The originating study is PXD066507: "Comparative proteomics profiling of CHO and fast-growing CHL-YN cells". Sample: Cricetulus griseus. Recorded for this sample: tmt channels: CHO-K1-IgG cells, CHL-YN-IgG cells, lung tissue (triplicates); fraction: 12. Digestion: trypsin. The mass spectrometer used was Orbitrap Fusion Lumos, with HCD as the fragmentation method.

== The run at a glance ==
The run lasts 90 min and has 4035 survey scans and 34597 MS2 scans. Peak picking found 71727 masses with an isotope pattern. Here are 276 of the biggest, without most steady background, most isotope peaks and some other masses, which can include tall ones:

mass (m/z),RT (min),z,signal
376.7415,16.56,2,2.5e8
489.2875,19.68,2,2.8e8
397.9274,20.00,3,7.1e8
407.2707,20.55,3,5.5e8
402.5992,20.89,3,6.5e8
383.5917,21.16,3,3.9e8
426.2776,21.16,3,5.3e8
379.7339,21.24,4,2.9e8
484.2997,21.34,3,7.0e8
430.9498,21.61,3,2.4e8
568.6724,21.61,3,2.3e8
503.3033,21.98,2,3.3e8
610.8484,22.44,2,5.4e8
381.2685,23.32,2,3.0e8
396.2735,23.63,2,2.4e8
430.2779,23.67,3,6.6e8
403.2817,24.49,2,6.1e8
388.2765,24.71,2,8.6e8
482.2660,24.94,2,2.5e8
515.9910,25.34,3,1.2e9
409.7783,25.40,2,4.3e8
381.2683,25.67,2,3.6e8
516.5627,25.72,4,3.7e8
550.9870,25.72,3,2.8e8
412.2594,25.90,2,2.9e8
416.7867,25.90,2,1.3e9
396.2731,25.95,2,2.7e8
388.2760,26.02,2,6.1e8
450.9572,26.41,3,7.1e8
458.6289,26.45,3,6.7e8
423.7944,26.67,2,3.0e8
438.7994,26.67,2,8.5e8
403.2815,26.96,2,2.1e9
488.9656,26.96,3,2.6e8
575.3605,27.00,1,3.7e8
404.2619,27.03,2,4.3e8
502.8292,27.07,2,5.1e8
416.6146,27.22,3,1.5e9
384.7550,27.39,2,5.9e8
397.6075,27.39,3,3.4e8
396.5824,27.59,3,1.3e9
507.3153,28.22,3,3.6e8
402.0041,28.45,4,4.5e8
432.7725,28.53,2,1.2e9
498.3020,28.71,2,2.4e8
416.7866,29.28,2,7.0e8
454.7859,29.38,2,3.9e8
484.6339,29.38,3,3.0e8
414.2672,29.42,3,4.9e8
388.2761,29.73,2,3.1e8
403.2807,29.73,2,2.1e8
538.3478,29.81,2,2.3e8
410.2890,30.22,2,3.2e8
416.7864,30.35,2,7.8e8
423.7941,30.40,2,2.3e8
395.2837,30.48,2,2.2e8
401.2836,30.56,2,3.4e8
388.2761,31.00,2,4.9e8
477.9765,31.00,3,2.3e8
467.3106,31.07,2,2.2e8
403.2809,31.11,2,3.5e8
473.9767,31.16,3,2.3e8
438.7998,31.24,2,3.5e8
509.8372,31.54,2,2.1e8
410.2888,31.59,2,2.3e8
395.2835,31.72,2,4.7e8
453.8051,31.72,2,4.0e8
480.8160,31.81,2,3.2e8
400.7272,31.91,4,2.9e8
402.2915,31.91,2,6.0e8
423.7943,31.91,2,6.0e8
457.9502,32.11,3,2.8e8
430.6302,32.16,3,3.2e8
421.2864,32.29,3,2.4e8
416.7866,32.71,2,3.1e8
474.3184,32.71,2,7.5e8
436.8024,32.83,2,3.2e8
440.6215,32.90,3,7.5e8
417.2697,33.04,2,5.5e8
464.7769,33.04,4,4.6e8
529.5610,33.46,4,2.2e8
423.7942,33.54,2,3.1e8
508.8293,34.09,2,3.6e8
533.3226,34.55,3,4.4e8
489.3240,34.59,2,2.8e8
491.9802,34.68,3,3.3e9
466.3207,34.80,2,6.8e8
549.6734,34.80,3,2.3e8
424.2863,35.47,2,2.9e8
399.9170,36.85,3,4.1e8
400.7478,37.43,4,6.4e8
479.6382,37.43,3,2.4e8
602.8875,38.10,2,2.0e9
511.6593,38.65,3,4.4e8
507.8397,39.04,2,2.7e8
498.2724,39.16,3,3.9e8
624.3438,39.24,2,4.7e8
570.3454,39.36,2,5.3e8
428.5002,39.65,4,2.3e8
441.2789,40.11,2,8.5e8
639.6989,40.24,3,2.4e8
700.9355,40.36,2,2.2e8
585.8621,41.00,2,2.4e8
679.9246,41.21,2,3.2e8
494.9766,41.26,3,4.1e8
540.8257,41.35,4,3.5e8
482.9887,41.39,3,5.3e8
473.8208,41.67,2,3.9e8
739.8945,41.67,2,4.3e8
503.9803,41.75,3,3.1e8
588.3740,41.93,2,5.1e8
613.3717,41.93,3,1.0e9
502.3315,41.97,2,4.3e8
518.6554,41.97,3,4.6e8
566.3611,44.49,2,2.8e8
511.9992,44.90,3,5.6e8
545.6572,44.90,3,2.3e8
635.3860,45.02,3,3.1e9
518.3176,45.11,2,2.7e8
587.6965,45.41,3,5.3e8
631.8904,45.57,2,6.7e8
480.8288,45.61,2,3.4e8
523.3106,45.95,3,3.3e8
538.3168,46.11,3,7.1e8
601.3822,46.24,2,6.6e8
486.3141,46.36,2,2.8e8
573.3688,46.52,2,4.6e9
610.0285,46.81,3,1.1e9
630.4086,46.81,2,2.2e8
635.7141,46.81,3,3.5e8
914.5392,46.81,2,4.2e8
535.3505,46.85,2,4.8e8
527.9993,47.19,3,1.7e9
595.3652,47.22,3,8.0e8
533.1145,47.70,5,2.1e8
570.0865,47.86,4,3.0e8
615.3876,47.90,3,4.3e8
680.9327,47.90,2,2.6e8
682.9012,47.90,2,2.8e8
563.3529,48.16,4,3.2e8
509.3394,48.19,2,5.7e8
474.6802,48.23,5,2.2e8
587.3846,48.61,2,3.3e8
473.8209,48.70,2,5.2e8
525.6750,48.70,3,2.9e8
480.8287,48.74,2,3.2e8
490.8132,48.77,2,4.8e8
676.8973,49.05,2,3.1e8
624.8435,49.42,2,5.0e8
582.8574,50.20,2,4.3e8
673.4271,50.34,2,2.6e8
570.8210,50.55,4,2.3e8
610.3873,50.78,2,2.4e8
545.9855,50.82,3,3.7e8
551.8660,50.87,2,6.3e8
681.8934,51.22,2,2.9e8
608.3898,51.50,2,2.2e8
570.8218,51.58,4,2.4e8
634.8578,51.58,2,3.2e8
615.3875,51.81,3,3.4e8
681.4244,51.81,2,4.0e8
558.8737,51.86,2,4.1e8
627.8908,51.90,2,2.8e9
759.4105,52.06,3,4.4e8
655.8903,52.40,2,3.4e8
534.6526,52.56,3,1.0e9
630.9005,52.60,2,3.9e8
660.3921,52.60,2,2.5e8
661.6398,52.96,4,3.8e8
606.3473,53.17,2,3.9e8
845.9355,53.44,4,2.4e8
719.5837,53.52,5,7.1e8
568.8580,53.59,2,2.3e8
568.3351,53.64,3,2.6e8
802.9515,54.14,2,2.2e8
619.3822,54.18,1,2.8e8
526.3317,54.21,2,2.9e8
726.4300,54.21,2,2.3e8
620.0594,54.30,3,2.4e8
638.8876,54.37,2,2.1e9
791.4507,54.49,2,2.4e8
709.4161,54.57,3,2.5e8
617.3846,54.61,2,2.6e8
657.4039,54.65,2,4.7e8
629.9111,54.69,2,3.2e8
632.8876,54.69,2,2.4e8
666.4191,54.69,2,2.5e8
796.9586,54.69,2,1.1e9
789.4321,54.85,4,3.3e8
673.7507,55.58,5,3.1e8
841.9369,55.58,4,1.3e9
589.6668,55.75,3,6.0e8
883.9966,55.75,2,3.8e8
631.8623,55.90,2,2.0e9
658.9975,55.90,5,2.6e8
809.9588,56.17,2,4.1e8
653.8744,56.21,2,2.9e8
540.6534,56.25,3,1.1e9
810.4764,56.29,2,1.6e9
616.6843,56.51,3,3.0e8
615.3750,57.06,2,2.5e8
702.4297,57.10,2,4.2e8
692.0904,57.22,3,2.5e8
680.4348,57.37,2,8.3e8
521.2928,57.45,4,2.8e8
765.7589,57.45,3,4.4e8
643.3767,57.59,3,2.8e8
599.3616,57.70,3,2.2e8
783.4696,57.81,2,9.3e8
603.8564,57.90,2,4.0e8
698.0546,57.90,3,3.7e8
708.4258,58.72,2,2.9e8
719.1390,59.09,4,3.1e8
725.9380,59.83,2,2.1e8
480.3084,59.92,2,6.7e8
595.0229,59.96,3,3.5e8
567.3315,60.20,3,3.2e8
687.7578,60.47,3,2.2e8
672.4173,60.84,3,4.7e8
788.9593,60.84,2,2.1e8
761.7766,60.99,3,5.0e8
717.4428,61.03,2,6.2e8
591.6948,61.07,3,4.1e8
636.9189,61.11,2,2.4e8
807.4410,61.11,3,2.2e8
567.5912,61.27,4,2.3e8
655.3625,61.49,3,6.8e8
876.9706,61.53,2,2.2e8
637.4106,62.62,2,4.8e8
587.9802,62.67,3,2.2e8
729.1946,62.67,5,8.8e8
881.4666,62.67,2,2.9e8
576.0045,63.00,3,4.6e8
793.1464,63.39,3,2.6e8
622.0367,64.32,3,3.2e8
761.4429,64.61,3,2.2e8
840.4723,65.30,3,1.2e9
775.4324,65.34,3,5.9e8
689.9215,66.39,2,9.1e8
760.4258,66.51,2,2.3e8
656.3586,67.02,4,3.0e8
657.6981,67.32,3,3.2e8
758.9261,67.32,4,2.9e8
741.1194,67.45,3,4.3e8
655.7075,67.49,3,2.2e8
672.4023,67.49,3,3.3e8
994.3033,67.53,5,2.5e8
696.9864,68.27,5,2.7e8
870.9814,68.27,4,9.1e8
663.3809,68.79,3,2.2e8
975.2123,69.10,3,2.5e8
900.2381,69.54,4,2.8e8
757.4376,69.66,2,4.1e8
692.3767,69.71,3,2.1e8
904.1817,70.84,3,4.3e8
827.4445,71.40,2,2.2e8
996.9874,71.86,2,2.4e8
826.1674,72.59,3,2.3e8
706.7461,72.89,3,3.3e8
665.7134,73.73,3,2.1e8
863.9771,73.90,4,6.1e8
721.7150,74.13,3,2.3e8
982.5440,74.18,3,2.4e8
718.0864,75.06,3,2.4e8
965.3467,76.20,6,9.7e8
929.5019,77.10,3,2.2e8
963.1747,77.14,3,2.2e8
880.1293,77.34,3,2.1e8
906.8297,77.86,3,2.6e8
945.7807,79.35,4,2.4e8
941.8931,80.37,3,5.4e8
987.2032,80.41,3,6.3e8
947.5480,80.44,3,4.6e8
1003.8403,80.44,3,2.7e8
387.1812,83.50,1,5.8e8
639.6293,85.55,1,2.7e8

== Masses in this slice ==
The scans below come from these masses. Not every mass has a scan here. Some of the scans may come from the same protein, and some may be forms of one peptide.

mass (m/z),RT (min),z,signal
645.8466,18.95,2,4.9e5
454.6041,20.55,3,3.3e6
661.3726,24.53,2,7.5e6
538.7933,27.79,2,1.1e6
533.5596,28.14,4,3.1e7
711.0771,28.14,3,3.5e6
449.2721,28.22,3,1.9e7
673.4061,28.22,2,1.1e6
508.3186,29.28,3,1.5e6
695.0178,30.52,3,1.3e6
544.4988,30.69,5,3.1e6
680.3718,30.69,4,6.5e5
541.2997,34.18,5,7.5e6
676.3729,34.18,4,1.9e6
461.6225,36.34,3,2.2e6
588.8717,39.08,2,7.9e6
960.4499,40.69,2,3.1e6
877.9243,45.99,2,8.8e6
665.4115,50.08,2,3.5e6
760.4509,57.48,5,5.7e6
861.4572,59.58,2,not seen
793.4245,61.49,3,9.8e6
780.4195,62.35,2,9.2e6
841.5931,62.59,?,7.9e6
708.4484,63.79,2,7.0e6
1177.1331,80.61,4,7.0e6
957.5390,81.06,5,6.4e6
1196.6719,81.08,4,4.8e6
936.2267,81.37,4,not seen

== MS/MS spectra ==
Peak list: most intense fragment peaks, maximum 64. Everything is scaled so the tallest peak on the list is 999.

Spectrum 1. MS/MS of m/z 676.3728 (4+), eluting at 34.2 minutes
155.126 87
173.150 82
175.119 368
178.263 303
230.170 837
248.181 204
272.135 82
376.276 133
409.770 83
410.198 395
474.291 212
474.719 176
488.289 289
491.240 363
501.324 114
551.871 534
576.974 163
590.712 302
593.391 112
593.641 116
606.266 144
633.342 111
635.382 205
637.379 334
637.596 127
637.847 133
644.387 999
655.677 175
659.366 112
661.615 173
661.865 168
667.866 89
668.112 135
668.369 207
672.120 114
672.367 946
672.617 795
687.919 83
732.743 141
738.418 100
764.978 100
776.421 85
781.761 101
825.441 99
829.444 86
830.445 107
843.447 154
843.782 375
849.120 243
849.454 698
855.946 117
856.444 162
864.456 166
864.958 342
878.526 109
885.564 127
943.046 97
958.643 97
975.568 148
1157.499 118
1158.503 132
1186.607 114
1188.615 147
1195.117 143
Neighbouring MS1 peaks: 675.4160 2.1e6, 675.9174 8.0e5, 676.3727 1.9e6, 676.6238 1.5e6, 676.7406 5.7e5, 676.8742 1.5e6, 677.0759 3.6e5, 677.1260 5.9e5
Fragment matches: 175.119 is y1; 230.170 is whole tag; 272.135 is y2-NH3; 410.198 is y7²⁺; 474.719 is y8²⁺; 488.289 is b4²⁺; 491.240 is y4; 606.266 is y5; 672.120 is precursor-NH3⁴⁺; 764.978 is b7²⁺; 781.761 is b14³⁺; 855.946 is y13-NH3²⁺; 856.444 is y13-NH3²⁺ isotope; 864.456 is y13²⁺; 864.958 is y13²⁺ isotope; 975.568 is b4; 1157.499 is y10-NH3; 1158.503 is y10-NH3 isotope
Peptide matches:
  (tmt)-MK(tmt)QEPVK(tmt)PEEGRDMANR, probability 99%
Source protein: Transforming protein RhoA-like protein (H671_4g12612, A0A061I739)

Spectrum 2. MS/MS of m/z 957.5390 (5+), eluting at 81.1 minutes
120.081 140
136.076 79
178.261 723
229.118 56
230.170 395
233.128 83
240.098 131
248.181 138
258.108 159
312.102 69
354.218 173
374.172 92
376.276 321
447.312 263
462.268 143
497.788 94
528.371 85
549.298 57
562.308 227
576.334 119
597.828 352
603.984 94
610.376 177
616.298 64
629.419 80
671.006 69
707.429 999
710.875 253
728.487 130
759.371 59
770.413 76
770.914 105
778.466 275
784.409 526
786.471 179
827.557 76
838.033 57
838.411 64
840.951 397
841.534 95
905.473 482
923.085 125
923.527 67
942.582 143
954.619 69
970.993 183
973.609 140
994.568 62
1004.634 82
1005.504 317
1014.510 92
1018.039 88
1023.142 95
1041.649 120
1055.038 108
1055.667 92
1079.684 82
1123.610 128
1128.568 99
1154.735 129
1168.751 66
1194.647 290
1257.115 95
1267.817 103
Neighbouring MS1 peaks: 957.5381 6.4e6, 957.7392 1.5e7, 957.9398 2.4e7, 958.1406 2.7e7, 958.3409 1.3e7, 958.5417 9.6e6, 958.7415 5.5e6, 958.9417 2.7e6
Fragment matches: 120.081 is immonium F; 136.076 is immonium Y; 229.118 is internal VE; 230.170 is whole tag; 240.098 is internal EQ-H2O; 258.108 is internal EQ; 354.218 is y4²⁺; 374.172 is internal PEF; 376.276 is y1; 447.312 is y2; 462.268 is b6²⁺; 497.788 is b7²⁺; 528.371 is internal GIK(tmt); 562.308 is b8²⁺; 576.334 is b3; 597.828 is b9²⁺; 610.376 is y3; 616.298 is internal PEFIE; 629.419 is internal TGIK(tmt); 707.429 is y4; 710.875 is b11²⁺; 778.466 is y5; 784.409 is b12²⁺; 786.471 is b5; 838.033 is y11²⁺; 840.951 is b13²⁺; 905.473 is b14²⁺; 923.085 is y13²⁺; 923.527 is b6; 970.993 is b15²⁺; 973.609 is y14²⁺; 994.568 is b7; 1004.634 is y7; 1005.504 is b16-H2O²⁺; 1014.510 is b16²⁺; 1023.142 is y15²⁺; 1055.038 is b17-H2O²⁺; 1079.684 is y16²⁺; 1123.610 is b8; 1128.568 is b18²⁺; 1194.647 is b9; 1257.115 is b20²⁺
Peptide matches:
  (tmt)-QFAPIHAEAPEFIEMSVEQEILVTGIK(tmt)VVDLLAPYAK(tmt), probability 98%
Source protein: ATP synthase subunit beta (Atp5f1b, A0A8C2MCJ6)

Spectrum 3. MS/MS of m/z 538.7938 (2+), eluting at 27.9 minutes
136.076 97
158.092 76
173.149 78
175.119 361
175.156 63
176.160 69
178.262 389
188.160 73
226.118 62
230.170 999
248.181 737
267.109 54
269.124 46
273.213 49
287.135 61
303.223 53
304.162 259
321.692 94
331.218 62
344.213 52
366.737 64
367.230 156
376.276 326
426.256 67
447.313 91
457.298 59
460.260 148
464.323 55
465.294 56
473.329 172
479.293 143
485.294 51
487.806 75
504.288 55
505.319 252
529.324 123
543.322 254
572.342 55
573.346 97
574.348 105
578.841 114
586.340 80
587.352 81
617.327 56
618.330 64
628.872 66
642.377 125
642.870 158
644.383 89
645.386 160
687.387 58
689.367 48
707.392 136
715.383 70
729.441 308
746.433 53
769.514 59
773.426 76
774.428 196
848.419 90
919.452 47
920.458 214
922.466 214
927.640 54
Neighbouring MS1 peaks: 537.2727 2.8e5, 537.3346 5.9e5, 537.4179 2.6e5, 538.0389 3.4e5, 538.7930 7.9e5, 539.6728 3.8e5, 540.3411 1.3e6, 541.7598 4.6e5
Fragment matches: 158.092 is y1-NH3; 175.119 is y1; 230.170 is whole tag; 287.135 is y2-NH3; 303.223 is a1; 304.162 is y2; 331.218 is b1; 460.260 is b2; 573.346 is b3; 617.327 is y5; 644.383 is b4; 773.426 is b5
Peptide matches:
  (tmt)-TEIAEER, probability 98%
Source protein: SOS Ras/Rho guanine nucleotide exchange factor 2 (Sos2, A0A8C2LYE9)

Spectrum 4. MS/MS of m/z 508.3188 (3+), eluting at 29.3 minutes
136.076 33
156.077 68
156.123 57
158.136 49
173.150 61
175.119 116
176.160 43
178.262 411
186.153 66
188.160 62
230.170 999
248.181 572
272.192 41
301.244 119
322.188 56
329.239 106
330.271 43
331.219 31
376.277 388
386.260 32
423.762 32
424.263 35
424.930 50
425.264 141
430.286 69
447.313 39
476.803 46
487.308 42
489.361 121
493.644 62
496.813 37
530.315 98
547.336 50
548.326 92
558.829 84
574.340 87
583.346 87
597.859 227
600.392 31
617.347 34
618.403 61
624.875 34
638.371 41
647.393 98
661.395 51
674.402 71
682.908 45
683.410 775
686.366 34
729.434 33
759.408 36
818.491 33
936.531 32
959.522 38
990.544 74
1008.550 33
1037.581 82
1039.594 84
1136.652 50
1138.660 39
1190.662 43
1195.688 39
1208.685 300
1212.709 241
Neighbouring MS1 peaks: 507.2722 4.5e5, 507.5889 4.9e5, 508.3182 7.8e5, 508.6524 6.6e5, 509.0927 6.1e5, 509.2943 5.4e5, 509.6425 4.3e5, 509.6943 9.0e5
Fragment matches: 230.170 is whole tag; 301.244 is a1; 329.239 is b1; 376.277 is y1; 430.286 is b2; 496.813 is y5²⁺; 530.315 is y3-H2O; 547.336 is y6²⁺; 548.326 is y3; 574.340 is b7²⁺; 597.859 is y7²⁺
Peptide matches:
  (tmt)-VTTSK(tmt)GDK(tmt), probability 99%
Source protein: Fibrinogen alpha chain (H671_1g2036, A0A061INP8)

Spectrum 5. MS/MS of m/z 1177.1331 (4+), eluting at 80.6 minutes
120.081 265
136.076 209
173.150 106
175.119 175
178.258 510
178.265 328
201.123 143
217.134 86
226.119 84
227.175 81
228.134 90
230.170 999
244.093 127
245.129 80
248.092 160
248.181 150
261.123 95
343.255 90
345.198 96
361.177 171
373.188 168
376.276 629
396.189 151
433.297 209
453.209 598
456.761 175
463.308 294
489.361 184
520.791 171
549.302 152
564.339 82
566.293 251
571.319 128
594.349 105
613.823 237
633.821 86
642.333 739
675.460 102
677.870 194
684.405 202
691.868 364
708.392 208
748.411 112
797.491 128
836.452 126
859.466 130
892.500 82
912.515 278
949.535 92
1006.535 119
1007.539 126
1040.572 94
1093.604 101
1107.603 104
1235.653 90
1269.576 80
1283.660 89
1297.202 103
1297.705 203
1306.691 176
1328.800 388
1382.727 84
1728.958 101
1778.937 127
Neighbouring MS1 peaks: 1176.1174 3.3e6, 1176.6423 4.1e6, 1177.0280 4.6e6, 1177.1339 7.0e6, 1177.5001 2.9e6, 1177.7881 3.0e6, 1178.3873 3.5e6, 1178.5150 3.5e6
Fragment matches: 120.081 is immonium F; 136.076 is immonium Y; 227.175 is internal IL; 230.170 is whole tag; 244.093 is internal DQ; 376.276 is y1; 456.761 is b6²⁺; 463.308 is y2; 520.791 is b7²⁺; 549.302 is b8²⁺; 571.319 is b3; 594.349 is y3; 613.823 is b9²⁺; 633.821 is b10-NH3²⁺; 642.333 is b10²⁺; 684.405 is b4; 691.868 is b11²⁺; 708.392 is y4; 748.411 is b12²⁺; 797.491 is b5; 836.452 is y5; 912.515 is b6; 949.535 is y6; 1040.572 is b7; 1283.660 is b10; 1297.202 is y19²⁺; 1297.705 is y19²⁺ isotope; 1382.727 is b11
Peptide matches:
  (tmt)-FHGILDQGEGVLIIFDEPPVDK(tmt)TYEAALETIQNMSK(tmt), probability 90%
Source protein: 26S proteasome non-ATPase regulatory subunit 11 (Psmd11, A0A8C2M5J1)

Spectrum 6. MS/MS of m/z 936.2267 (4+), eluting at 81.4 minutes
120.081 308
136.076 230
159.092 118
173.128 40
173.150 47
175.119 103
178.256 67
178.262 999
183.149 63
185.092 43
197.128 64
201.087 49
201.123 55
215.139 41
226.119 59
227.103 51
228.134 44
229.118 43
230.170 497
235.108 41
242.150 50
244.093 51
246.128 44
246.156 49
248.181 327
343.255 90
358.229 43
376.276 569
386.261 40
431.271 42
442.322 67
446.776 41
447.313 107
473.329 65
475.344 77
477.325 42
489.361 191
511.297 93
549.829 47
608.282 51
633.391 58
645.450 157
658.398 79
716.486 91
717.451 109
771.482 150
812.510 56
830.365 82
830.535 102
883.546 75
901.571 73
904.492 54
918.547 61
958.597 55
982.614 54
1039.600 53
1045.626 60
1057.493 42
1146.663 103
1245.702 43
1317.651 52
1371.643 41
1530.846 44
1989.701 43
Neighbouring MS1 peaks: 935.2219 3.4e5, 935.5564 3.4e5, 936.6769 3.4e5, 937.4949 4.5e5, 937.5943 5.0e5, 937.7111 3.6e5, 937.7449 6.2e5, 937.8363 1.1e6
Fragment matches: 120.081 is immonium F; 159.092 is immonium W; 230.170 is whole tag; 376.276 is y1; 447.313 is y2; 633.391 is y3; 658.398 is b4; 771.482 is b5; 918.547 is b6; 1146.663 is b8
Peptide matches:
  (tmt)-SLLDLFLDMEAATGQEVELC(cam)LEC(cam)IEWAK(tmt), probability 90%
Source protein: 26S proteasome non-ATPase regulatory subunit 11 (Psmd11, A0A8C2M5J1)

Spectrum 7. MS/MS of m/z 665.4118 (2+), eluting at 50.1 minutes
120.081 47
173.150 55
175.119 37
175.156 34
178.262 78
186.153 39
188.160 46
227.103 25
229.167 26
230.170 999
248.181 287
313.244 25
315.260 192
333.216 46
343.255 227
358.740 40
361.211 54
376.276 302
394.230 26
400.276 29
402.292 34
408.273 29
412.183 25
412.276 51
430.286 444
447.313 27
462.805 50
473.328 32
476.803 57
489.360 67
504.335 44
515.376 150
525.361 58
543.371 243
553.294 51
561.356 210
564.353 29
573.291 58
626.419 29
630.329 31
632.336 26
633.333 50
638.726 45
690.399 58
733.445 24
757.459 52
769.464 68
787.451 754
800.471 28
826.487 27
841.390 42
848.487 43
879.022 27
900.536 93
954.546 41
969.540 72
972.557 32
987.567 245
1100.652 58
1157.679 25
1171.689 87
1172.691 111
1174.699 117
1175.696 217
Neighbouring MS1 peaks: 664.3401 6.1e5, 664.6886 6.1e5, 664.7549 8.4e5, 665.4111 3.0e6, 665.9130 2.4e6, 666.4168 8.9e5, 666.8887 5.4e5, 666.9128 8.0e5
Fragment matches: 227.103 is internal PE; 230.170 is whole tag; 315.260 is a1; 343.255 is b1; 376.276 is y1; 394.230 is y5²⁺; 402.292 is a2; 412.183 is internal PEGQ; 412.276 is b2-H2O; 430.286 is b2; 504.335 is y2; 515.376 is a3; 525.361 is b3-H2O; 543.371 is b3; 561.356 is y3; 690.399 is y4; 769.464 is b5; 787.451 is y5; 826.487 is b6; 900.536 is y6; 954.546 is b7; 987.567 is y7
Peptide matches:
  (tmt)-ISLPEGQK(tmt), probability 99%
Source protein: Threonine--tRNA ligase, mitochondrial (H671_1g2052, A0A061IL86)

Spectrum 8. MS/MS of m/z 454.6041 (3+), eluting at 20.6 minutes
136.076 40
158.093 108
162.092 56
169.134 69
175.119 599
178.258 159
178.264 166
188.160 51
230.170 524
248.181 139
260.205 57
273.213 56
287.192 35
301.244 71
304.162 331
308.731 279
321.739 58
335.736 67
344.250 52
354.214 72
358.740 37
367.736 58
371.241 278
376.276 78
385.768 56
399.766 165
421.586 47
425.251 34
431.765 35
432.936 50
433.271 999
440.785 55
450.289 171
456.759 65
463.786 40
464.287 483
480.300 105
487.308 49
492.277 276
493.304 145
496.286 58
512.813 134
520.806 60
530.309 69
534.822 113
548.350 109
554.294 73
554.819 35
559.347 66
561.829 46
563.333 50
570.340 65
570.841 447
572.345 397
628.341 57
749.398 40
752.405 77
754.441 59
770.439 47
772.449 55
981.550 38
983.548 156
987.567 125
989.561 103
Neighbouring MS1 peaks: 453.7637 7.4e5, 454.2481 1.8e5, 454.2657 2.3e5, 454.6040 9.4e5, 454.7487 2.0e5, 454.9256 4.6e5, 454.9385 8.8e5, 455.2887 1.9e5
Fragment matches: 158.093 is y1-NH3; 175.119 is y1; 230.170 is whole tag; 354.214 is y3-NH3; 367.736 is b2²⁺; 371.241 is y3; 431.765 is b3²⁺; 433.271 is precursor-CH4SO³⁺; 493.304 is y6²⁺; 496.286 is b4²⁺; 628.341 is y5
Peptide matches:
  (tmt)-M(ox)K(tmt)QEPVR, probability 98%
Source protein: a variant or close relative of Transforming protein RhoA-like protein (H671_4g12612, A0A061I739)

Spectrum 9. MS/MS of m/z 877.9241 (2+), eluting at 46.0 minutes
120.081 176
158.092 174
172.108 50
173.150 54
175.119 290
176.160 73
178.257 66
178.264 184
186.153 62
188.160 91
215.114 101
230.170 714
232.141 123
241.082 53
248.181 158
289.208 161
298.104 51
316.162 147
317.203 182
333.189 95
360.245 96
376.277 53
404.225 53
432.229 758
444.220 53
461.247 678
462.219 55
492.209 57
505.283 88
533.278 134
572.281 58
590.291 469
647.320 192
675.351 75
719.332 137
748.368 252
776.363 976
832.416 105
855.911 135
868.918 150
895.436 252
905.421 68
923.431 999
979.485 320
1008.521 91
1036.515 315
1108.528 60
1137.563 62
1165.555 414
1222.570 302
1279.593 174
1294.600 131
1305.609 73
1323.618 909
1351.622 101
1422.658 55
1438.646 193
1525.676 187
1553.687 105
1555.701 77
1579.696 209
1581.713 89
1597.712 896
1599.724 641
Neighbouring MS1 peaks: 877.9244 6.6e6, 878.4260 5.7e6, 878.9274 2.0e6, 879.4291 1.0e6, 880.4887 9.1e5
Fragment matches: 120.081 is immonium F; 158.092 is y1-NH3; 175.119 is y1; 215.114 is y2-NH3; 230.170 is whole tag; 232.141 is y2; 289.208 is a1; 316.162 is y3-NH3; 317.203 is b1; 333.189 is y3; 404.225 is y4; 432.229 is b2; 444.220 is y5-NH3; 461.247 is y5; 505.283 is a3; 533.278 is b3; 647.320 is b5; 719.332 is y7; 748.368 is a6; 776.363 is b6; 832.416 is y8; 868.918 is precursor-H2O²⁺; 895.436 is a7; 905.421 is b7-H2O; 923.431 is b7; 979.485 is y9; 1008.521 is a8; 1036.515 is b8; 1108.528 is y10; 1137.563 is a9; 1165.555 is b9; 1222.570 is y12; 1294.600 is b10; 1305.609 is y13-H2O; 1323.618 is y13; 1351.622 is b11; 1422.658 is b12; 1438.646 is y14
Peptide matches:
  (tmt)-SDTGGEFIEEGATGR, probability 99%
Source protein: Fibrinogen alpha chain (H671_1g2036, A0A061INP8)

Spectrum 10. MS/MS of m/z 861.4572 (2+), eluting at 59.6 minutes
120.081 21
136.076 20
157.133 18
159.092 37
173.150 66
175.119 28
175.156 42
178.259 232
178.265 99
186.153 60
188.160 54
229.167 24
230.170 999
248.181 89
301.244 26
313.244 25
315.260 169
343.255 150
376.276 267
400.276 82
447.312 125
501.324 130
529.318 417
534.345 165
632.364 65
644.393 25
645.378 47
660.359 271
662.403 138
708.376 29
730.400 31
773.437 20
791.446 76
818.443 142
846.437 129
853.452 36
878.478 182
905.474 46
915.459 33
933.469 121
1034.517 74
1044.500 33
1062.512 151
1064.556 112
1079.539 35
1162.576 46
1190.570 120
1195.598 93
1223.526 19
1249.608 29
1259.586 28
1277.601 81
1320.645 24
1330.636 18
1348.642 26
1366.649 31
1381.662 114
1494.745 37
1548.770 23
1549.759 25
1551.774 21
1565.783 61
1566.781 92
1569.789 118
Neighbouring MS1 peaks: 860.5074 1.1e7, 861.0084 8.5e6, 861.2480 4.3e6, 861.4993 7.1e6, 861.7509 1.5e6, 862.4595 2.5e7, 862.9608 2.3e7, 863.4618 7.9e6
Fragment matches: -
Peptide matches: none found

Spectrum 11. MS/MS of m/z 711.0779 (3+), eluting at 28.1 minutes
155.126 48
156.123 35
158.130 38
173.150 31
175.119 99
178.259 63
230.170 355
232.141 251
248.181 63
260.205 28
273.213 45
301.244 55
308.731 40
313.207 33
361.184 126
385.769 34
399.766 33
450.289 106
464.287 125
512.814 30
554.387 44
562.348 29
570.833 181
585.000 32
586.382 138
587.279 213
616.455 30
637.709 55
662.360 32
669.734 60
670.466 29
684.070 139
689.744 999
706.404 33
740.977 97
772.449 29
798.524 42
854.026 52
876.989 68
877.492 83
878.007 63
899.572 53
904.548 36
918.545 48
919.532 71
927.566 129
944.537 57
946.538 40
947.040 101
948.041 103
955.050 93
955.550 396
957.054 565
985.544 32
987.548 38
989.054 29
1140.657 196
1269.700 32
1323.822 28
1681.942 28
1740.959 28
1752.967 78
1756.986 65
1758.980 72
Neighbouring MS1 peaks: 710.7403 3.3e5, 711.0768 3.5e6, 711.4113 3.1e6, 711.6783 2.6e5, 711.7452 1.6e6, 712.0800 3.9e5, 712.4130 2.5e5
Fragment matches: 175.119 is y1; 230.170 is whole tag; 232.141 is y2; 361.184 is y3; 570.833 is y8²⁺; 587.279 is y5; 670.466 is b2-CH4SO; 689.744 is precursor-CH4SO³⁺; 798.524 is b3-CH4SO; 878.007 is y11²⁺; 927.566 is b4-CH4SO; 944.537 is y6; 1140.657 is y8; 1269.700 is y9
Peptide matches:
  (tmt)-M(ox)K(tmt)QEPVK(tmt)PEEGR, probability 99%
Source protein: Transforming protein RhoA-like protein (H671_4g12612, A0A061I739)

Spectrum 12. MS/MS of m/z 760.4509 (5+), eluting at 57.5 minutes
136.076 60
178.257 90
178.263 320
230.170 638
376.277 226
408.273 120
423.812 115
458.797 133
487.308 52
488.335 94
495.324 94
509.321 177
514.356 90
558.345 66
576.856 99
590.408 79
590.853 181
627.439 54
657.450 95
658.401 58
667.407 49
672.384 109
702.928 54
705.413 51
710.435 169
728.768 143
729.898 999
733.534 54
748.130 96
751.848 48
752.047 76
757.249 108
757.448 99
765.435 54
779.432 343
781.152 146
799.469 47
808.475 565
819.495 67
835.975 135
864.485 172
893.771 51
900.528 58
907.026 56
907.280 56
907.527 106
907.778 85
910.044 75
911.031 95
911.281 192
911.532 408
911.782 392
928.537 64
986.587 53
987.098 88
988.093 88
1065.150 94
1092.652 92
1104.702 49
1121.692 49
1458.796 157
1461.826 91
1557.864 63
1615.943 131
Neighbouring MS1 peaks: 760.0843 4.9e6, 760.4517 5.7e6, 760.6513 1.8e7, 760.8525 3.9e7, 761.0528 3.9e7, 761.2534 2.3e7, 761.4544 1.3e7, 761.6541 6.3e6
Fragment matches: -
Peptide matches: no reliable match

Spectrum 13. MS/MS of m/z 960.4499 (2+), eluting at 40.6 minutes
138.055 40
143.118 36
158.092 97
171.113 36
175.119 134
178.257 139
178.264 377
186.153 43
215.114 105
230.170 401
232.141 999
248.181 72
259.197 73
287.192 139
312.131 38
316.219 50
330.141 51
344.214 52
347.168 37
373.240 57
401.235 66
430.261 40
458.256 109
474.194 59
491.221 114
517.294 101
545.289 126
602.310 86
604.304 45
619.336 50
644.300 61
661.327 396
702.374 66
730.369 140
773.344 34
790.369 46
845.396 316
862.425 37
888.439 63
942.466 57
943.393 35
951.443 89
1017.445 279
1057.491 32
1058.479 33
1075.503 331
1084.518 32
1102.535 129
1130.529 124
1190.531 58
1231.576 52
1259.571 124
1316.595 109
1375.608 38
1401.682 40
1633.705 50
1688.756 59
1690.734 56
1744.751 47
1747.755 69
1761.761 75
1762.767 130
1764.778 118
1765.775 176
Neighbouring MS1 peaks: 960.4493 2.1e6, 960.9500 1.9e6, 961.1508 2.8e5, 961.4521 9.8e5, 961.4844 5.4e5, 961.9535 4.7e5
Fragment matches: 143.118 is internal GL-CO; 158.092 is y1-NH3; 171.113 is internal GL; 175.119 is y1; 215.114 is y2-NH3; 230.170 is whole tag; 232.141 is y2; 259.197 is a1; 287.192 is b1; 316.219 is a2; 330.141 is y3-NH3; 344.214 is b2; 347.168 is y3; 373.240 is a3; 401.235 is b3; 430.261 is a4; 458.256 is b4; 474.194 is y5-NH3; 491.221 is y5; 517.294 is a5; 545.289 is b5; 602.310 is b6; 604.304 is y6; 644.300 is y7-NH3; 661.327 is y7; 702.374 is a7; 730.369 is b7; 773.344 is y8-NH3; 790.369 is y8; 845.396 is b8; 942.466 is y10-H2O; 943.393 is b9-NH3; 951.443 is precursor-H2O²⁺; 1017.445 is b10; 1057.491 is y11-H2O; 1058.479 is y11-NH3; 1075.503 is y11; 1102.535 is a11; 1130.529 is b11; 1190.531 is y12; 1231.576 is a12; 1259.571 is b12; 1316.595 is b13; 1375.608 is y14; 1633.705 is y18; 1688.756 is b17
Peptide matches:
  (tmt)-GGGGSGQDN(deam)GLEGLGSDGR, probability 95%
Source protein: U1 small nuclear ribonucleoprotein 70 kDa (Snrnp70, G3HZY5)

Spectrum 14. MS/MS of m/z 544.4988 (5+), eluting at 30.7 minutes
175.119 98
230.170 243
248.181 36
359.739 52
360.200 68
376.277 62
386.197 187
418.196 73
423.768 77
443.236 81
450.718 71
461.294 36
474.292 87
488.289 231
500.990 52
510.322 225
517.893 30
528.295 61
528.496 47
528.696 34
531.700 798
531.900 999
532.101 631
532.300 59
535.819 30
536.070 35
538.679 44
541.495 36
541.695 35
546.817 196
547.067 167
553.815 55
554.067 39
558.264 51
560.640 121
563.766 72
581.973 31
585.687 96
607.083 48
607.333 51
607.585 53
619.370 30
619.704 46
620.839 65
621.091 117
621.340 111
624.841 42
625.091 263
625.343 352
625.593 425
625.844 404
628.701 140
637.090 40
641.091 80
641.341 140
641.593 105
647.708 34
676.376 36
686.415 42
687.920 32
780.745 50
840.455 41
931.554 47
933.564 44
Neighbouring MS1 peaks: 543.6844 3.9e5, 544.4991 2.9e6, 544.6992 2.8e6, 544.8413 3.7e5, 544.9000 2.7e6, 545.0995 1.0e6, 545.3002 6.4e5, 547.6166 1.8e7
Compared with scan 1, this peptide measures about 16.00 Da heavier. Shared peaks include that scan's b4²⁺ and y1. Moved by the same mass, divided by the ion's charge: that scan's y7²⁺ to 418.196.
Fragment matches: 175.119 is y1; 230.170 is whole tag; 359.739 is b2²⁺; 360.200 is y3; 386.197 is y7-CH4SO²⁺; 418.196 is y7²⁺; 423.768 is b3²⁺; 443.236 is y4-CH4SO; 488.289 is b4²⁺; 510.322 is b7³⁺; 531.700 is precursor-CH4SO⁵⁺; 531.900 is precursor-CH4SO⁵⁺ isotope; 532.101 is precursor-CH4SO⁵⁺ 2nd isotope; 532.300 is precursor-CH4SO⁵⁺ 3rd isotope; 558.264 is y5-CH4SO; 581.973 is y13³⁺; 585.687 is b9³⁺; 628.701 is b10³⁺; 647.708 is b11³⁺
Peptide matches:
  (tmt)-MK(tmt)QEPVK(tmt)PEEGRDM(ox)ANR, probability 90%
Source protein: Transforming protein RhoA-like protein (H671_4g12612, A0A061I739)

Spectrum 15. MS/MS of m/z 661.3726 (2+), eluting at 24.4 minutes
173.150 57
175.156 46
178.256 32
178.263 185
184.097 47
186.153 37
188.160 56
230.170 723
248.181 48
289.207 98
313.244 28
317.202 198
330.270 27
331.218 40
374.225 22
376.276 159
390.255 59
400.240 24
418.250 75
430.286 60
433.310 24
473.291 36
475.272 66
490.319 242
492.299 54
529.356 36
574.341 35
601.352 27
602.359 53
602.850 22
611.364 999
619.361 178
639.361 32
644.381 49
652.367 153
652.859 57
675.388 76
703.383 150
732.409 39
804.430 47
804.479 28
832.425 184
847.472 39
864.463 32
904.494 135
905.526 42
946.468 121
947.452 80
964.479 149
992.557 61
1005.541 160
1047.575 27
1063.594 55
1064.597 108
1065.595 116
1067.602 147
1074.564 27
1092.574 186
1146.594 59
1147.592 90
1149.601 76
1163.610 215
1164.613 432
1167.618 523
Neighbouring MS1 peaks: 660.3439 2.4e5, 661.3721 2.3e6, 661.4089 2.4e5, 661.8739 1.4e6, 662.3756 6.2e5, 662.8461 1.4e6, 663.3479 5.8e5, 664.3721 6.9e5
Fragment matches: 230.170 is whole tag; 289.207 is a1; 317.202 is b1; 376.276 is y1; 475.272 is b3; 574.341 is b4; 601.352 is y3-H2O; 619.361 is y3; 652.367 is precursor-H2O²⁺; 652.859 is precursor-NH3²⁺; 675.388 is a5; 703.383 is b5; 847.472 is y5; 946.468 is b7; 1005.541 is y7
Peptide matches:
  (tmt)-SSAVEDQK(tmt), probability 90%
Source protein: Protein bassoon isoform X2 (Bsn, A0A9J7GXF9)

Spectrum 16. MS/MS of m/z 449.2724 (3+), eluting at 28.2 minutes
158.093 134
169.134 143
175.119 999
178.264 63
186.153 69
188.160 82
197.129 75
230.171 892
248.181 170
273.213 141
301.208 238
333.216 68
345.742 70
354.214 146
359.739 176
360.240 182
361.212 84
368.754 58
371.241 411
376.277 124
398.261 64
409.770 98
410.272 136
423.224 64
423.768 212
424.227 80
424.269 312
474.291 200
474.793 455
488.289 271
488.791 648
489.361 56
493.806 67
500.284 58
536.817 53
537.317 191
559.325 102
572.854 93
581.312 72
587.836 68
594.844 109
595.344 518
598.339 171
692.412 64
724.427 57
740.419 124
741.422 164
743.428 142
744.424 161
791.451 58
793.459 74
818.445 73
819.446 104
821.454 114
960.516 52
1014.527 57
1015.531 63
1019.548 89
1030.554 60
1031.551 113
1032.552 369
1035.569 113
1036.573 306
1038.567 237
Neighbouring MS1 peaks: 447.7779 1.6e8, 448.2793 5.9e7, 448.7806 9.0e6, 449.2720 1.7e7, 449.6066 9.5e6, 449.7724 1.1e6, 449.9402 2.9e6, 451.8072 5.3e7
Against scan 8, this peptide measures about 16.00 Da lighter. Shared peaks include scan 8's y1 and y3. Moved by the same mass, divided by the ion's charge: scan 8's b2²⁺ to 359.739, b3²⁺ to 423.768, b4²⁺ to 488.289.
Fragment matches: 158.093 is y1-NH3; 175.119 is y1; 230.171 is whole tag; 333.216 is a1; 354.214 is y3-NH3; 359.739 is b2²⁺; 361.212 is b1; 371.241 is y3; 423.768 is b3²⁺; 488.289 is b4²⁺; 500.284 is y4; 536.817 is b5²⁺
Peptide matches:
  (tmt)-MK(tmt)QEPVR, probability 99%
Source protein: a variant or close relative of Transforming protein RhoA-like protein (H671_4g12612, A0A061I739)

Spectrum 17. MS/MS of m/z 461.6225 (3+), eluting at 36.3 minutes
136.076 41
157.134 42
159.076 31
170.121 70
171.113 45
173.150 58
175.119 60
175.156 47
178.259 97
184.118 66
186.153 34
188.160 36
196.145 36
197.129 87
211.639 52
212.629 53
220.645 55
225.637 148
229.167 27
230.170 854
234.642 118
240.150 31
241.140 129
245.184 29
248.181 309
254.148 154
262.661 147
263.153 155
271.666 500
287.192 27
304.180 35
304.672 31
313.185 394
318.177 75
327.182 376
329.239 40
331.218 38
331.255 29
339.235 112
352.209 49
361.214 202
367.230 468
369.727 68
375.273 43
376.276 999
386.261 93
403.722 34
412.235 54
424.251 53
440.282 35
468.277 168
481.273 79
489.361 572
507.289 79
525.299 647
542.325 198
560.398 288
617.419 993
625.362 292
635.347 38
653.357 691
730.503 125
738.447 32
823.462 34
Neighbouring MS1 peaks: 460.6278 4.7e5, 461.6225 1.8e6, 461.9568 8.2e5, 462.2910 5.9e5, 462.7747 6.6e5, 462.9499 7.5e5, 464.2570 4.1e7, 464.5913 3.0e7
Fragment matches: 159.076 is internal TG; 171.113 is internal IG; 184.118 is b1²⁺; 225.637 is b2-H2O²⁺; 230.170 is whole tag; 234.642 is b2²⁺; 245.184 is y2²⁺; 254.148 is b3-H2O²⁺; 263.153 is b3²⁺; 318.177 is b4-H2O²⁺; 327.182 is b4²⁺; 339.235 is a1; 367.230 is b1; 376.276 is y1; 403.722 is b6-NH3²⁺; 412.235 is b6²⁺; 440.282 is a2; 468.277 is b2; 489.361 is y2; 507.289 is b3-H2O; 525.299 is b3; 560.398 is y3; 617.419 is y4; 625.362 is a4; 635.347 is b4-H2O; 653.357 is b4; 730.503 is y5; 823.462 is b6
Peptide matches:
  (tmt)-HTGQIGALK(tmt), probability 99%
Source protein: Threonine--tRNA ligase, mitochondrial (H671_1g2052, A0A061IL86)

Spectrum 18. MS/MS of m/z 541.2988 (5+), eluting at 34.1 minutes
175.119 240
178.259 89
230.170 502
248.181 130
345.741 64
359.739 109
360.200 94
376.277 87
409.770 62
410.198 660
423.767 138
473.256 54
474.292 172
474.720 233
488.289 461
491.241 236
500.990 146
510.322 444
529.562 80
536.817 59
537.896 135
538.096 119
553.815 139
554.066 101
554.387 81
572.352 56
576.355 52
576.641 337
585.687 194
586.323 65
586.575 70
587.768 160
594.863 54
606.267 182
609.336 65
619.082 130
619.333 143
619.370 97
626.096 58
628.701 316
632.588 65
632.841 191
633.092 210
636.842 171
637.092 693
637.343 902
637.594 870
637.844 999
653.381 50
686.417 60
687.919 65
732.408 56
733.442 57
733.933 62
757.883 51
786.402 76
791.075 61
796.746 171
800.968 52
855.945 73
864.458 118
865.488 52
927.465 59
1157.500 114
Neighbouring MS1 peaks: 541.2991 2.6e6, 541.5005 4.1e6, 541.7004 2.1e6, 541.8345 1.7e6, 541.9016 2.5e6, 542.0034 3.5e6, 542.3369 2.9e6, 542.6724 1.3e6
Same neutral mass as scan 1, at another charge and at about the same time. Shared peaks include scan 1's b4²⁺, y1, y4, y5, y7²⁺, y8²⁺ and y13²⁺.
Fragment matches: 175.119 is y1; 230.170 is whole tag; 359.739 is b2²⁺; 360.200 is y3; 410.198 is y7²⁺; 423.767 is b3²⁺; 474.720 is y8²⁺; 488.289 is b4²⁺; 491.241 is y4; 510.322 is b7³⁺; 536.817 is b5²⁺; 537.896 is precursor-NH3⁵⁺; 538.096 is precursor-NH3⁵⁺ isotope; 554.387 is internal PVK(tmt); 576.641 is y13³⁺; 585.687 is b9³⁺; 587.768 is y10²⁺; 606.267 is y5; 628.701 is b10³⁺; 757.883 is y11-NH3²⁺; 855.945 is y13-NH3²⁺; 864.458 is y13²⁺; 1157.500 is y10-NH3
Peptide matches:
  (tmt)-MK(tmt)QEPVK(tmt)PEEGRDMANR, probability 99%
Source protein: Transforming protein RhoA-like protein (H671_4g12612, A0A061I739)

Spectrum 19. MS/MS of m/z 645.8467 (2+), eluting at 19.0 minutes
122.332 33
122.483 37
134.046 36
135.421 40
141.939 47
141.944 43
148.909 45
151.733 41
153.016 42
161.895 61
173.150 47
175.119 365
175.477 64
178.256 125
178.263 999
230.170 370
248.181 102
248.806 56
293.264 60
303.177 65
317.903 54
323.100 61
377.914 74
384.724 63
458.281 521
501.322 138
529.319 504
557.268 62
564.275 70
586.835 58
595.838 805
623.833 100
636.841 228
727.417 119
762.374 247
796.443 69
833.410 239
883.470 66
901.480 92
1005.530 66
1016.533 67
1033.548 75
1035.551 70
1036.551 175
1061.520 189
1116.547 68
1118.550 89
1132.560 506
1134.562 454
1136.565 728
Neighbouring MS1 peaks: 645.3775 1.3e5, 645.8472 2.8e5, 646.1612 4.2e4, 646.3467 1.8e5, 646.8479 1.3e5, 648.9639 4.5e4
Fragment matches: -
Peptide matches: unassigned

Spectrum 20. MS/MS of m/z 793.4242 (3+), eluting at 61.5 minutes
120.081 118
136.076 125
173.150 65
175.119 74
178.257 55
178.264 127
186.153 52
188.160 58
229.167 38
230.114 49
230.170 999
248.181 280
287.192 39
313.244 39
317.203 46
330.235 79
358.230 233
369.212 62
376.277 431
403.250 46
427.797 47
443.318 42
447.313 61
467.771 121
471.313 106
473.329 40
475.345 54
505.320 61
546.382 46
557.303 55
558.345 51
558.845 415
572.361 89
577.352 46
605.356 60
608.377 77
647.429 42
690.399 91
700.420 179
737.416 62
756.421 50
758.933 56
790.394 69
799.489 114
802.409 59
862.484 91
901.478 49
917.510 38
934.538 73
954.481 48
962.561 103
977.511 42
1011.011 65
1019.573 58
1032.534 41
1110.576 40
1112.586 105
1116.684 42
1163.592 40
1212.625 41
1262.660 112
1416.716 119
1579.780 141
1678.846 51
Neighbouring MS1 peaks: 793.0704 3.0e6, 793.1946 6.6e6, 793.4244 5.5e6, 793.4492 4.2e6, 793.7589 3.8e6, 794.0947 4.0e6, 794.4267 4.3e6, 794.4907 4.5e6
Fragment matches: 120.081 is immonium F; 136.076 is immonium Y; 230.170 is whole tag; 330.235 is a1; 358.230 is b1; 376.277 is y1; 403.250 is y4²⁺; 443.318 is a2; 467.771 is y5²⁺; 471.313 is b2; 572.361 is b3; 700.420 is b4; 790.394 is y10²⁺; 799.489 is b5; 917.510 is y5-NH3; 934.538 is y5; 954.481 is y13²⁺; 962.561 is b6; 1019.573 is b7; 1032.534 is y6-NH3; 1212.625 is y7; 1416.716 is y9; 1579.780 is y10; 1678.846 is y11
Peptide matches:
  (tmt)-QITQVYGFYDEC(cam)LRK(tmt), probability 99%
Source protein: Serine/threonine-protein phosphatase (I79_005760, G3H627)

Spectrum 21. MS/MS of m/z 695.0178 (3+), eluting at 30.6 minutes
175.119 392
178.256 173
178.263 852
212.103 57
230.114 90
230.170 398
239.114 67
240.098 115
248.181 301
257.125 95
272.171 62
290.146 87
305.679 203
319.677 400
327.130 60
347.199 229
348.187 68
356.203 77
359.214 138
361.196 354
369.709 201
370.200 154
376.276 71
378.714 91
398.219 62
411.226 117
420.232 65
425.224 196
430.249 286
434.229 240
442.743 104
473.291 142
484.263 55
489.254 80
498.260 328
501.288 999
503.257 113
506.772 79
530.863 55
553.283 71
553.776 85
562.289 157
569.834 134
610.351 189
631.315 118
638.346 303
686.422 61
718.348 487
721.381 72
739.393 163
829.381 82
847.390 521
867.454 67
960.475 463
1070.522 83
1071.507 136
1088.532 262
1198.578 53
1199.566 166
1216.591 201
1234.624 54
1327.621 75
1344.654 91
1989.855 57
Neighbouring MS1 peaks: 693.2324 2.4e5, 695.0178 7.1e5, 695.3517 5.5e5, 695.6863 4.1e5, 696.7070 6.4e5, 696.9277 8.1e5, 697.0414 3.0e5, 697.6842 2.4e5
Fragment matches: 175.119 is y1; 212.103 is internal TQ-H2O; 230.114 is internal TQ; 230.170 is whole tag; 239.114 is internal HT; 257.125 is internal QQ; 319.677 is b4²⁺; 359.214 is b1; 361.196 is b5-H2O²⁺; 370.200 is b5²⁺; 425.224 is b6-H2O²⁺; 430.249 is b2; 434.229 is b6²⁺; 473.291 is a3; 489.254 is b7-H2O²⁺; 498.260 is b7²⁺; 501.288 is b3; 503.257 is y4; 553.283 is b8-H2O²⁺; 553.776 is b8-NH3²⁺; 562.289 is b8²⁺; 610.351 is a4; 631.315 is y5; 638.346 is b4; 718.348 is y6; 721.381 is b5-H2O; 739.393 is b5; 829.381 is y7-H2O; 847.390 is y7; 867.454 is b6; 960.475 is y8; 1070.522 is y9-H2O; 1071.507 is y9-NH3; 1088.532 is y9; 1198.578 is y10-H2O; 1199.566 is y10-NH3; 1216.591 is y10; 1327.621 is y11-NH3; 1344.654 is y11
Peptide matches:
  (tmt)-EAAHTQQQLESQAQER, probability 99%
Source protein: Pericentrin isoform X12 (Pcnt, A0A9J7HAA8)

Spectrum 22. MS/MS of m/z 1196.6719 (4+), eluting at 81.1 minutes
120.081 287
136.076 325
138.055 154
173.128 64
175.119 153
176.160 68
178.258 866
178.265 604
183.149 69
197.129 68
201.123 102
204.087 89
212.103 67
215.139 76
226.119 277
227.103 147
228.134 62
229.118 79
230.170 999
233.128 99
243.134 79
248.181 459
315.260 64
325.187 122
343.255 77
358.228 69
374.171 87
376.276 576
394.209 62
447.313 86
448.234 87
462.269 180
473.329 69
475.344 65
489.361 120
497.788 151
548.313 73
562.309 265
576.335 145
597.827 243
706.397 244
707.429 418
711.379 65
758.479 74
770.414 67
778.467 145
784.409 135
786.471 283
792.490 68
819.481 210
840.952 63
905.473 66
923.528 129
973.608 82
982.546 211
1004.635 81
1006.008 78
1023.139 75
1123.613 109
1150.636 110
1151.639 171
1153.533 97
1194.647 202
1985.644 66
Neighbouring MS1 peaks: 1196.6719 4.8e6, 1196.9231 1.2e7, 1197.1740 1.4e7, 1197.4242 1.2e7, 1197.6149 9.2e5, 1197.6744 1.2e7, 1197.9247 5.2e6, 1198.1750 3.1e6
The same neutral mass as scan 2, in a different charge state and at about the same time. The peaks in common include scan 2's b14²⁺, y1, y2, y4, y5, y7, y14²⁺ and y15²⁺.
Fragment matches: 120.081 is immonium F; 136.076 is immonium Y; 230.170 is whole tag; 358.228 is b1; 374.171 is internal PEF; 376.276 is y1; 447.313 is y2; 462.269 is b6²⁺; 497.788 is b7²⁺; 562.309 is b8²⁺; 576.335 is b3; 597.827 is b9²⁺; 707.429 is y4; 758.479 is a5; 778.467 is y5; 784.409 is b12²⁺; 786.471 is b5; 840.952 is b13²⁺; 905.473 is b14²⁺; 923.528 is b6; 973.608 is y14²⁺; 1004.635 is y7; 1023.139 is y15²⁺; 1123.613 is b8; 1194.647 is b9
Peptide matches:
  (tmt)-QFAPIHAEAPEFIEMSVEQEILVTGIK(tmt)VVDLLAPYAK(tmt), probability 90%
Source protein: ATP synthase subunit beta (Atp5f1b, A0A8C2MCJ6)

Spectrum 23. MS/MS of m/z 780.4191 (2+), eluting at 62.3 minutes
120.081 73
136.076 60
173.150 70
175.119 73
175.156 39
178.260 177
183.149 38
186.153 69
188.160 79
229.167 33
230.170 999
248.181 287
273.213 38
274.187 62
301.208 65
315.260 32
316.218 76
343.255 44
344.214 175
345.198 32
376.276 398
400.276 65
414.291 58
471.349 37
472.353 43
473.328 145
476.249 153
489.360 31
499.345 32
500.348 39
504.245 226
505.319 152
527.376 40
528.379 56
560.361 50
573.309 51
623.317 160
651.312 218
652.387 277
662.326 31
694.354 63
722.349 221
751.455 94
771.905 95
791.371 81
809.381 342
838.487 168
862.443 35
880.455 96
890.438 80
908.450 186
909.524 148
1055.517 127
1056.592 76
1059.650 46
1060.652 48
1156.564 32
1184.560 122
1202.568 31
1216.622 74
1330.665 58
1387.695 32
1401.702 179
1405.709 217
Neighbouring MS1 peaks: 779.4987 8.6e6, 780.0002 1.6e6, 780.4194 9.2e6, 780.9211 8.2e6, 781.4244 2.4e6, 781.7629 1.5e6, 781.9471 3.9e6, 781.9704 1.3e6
Fragment matches: 120.081 is immonium F; 230.170 is whole tag; 316.218 is a1; 344.214 is b1; 376.276 is y1; 476.249 is a2; 504.245 is b2; 505.319 is y2; 623.317 is a3; 651.312 is b3; 652.387 is y3; 694.354 is a4; 722.349 is b4; 751.455 is y4; 771.905 is precursor-NH3²⁺; 791.371 is b5-H2O; 809.381 is b5; 838.487 is y5; 880.455 is a6; 890.438 is b6-H2O; 908.450 is b6; 909.524 is y6; 1055.517 is b7; 1056.592 is y7; 1156.564 is a8; 1184.560 is b8; 1216.622 is y8
Peptide matches:
  (tmt)-NC(cam)FASVFEK(tmt), probability 99%
Source protein: Arp2/3 complex 34 kDa subunit (Arpc2, A0A8C2MSM0)

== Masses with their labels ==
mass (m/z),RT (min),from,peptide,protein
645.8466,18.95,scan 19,unlabelled,-
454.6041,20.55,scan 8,(tmt)-M(ox)K(tmt)QEPVR,a variant or close relative of Transforming protein RhoA-like protein (A0A061I739)
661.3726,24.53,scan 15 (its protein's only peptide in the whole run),(tmt)-SSAVEDQK(tmt),Bsn (rests on one peptide)
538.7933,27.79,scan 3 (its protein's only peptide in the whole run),(tmt)-TEIAEER,Sos2 (rests on one peptide)
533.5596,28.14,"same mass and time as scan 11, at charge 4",(tmt)-M(ox)K(tmt)QEPVK(tmt)PEEGR,Transforming protein RhoA-like protein (A0A061I739)
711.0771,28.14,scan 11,(tmt)-M(ox)K(tmt)QEPVK(tmt)PEEGR,Transforming protein RhoA-like protein (A0A061I739)
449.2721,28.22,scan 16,(tmt)-MK(tmt)QEPVR,a variant or close relative of Transforming protein RhoA-like protein (A0A061I739)
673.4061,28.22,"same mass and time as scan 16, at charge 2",(tmt)-MK(tmt)QEPVR,a variant or close relative of Transforming protein RhoA-like protein (A0A061I739)
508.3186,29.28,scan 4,(tmt)-VTTSK(tmt)GDK(tmt),Fibrinogen alpha chain (A0A061INP8)
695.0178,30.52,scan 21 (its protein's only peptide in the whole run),(tmt)-EAAHTQQQLESQAQER,Pcnt (rests on one peptide)
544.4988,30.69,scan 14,(tmt)-MK(tmt)QEPVK(tmt)PEEGRDM(ox)ANR,Transforming protein RhoA-like protein (A0A061I739)
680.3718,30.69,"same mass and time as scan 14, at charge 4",(tmt)-MK(tmt)QEPVK(tmt)PEEGRDM(ox)ANR,Transforming protein RhoA-like protein (A0A061I739)
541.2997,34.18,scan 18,(tmt)-MK(tmt)QEPVK(tmt)PEEGRDMANR,Transforming protein RhoA-like protein (A0A061I739)
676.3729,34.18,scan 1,(tmt)-MK(tmt)QEPVK(tmt)PEEGRDMANR,Transforming protein RhoA-like protein (A0A061I739)
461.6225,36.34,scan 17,(tmt)-HTGQIGALK(tmt),"Threonine--tRNA ligase, mitochondrial (A0A061IL86)"
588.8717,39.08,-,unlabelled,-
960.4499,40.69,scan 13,(tmt)-GGGGSGQDN(deam)GLEGLGSDGR,Snrnp70
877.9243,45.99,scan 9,(tmt)-SDTGGEFIEEGATGR,Fibrinogen alpha chain (A0A061INP8)
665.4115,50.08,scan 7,(tmt)-ISLPEGQK(tmt),"Threonine--tRNA ligase, mitochondrial (A0A061IL86)"
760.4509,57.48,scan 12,unlabelled,-
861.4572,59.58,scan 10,unlabelled,-
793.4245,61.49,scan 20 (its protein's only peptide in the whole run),(tmt)-QITQVYGFYDEC(cam)LRK(tmt),Serine/threonine-protein phosphatase (G3H627) (rests on one peptide)
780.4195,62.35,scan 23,(tmt)-NC(cam)FASVFEK(tmt),Arpc2
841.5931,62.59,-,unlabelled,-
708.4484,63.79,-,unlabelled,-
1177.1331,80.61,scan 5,(tmt)-FHGILDQGEGVLIIFDEPPVDK(tmt)TYEAALETIQNMSK(tmt),Psmd11
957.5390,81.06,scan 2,(tmt)-QFAPIHAEAPEFIEMSVEQEILVTGIK(tmt)VVDLLAPYAK(tmt),Atp5f1b
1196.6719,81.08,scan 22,(tmt)-QFAPIHAEAPEFIEMSVEQEILVTGIK(tmt)VVDLLAPYAK(tmt),Atp5f1b
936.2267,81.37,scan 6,(tmt)-SLLDLFLDMEAATGQEVELC(cam)LEC(cam)IEWAK(tmt),Psmd11

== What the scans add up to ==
- Scans 1, 8, 11, 14, 16 and 18: 3 peptides of Transforming protein RhoA-like protein (H671_4g12612, A0A061I739) or of its close relatives.
- Scans 4 and 9: 2 peptides of Fibrinogen alpha chain (H671_1g2036, A0A061INP8). These scans cover residues 472-486 and 821-828 of its 1233 residues.
- Scans 5 and 6: 2 peptides of 26S proteasome non-ATPase regulatory subunit 11 (Psmd11, A0A8C2M5J1). These scans cover residues 91-118 and 374-409 of its 422 residues.
- Scans 7 and 17: 2 peptides of Threonine--tRNA ligase, mitochondrial (H671_1g2052, A0A061IL86). These scans cover residues 68-75 and 252-260 of its 751 residues.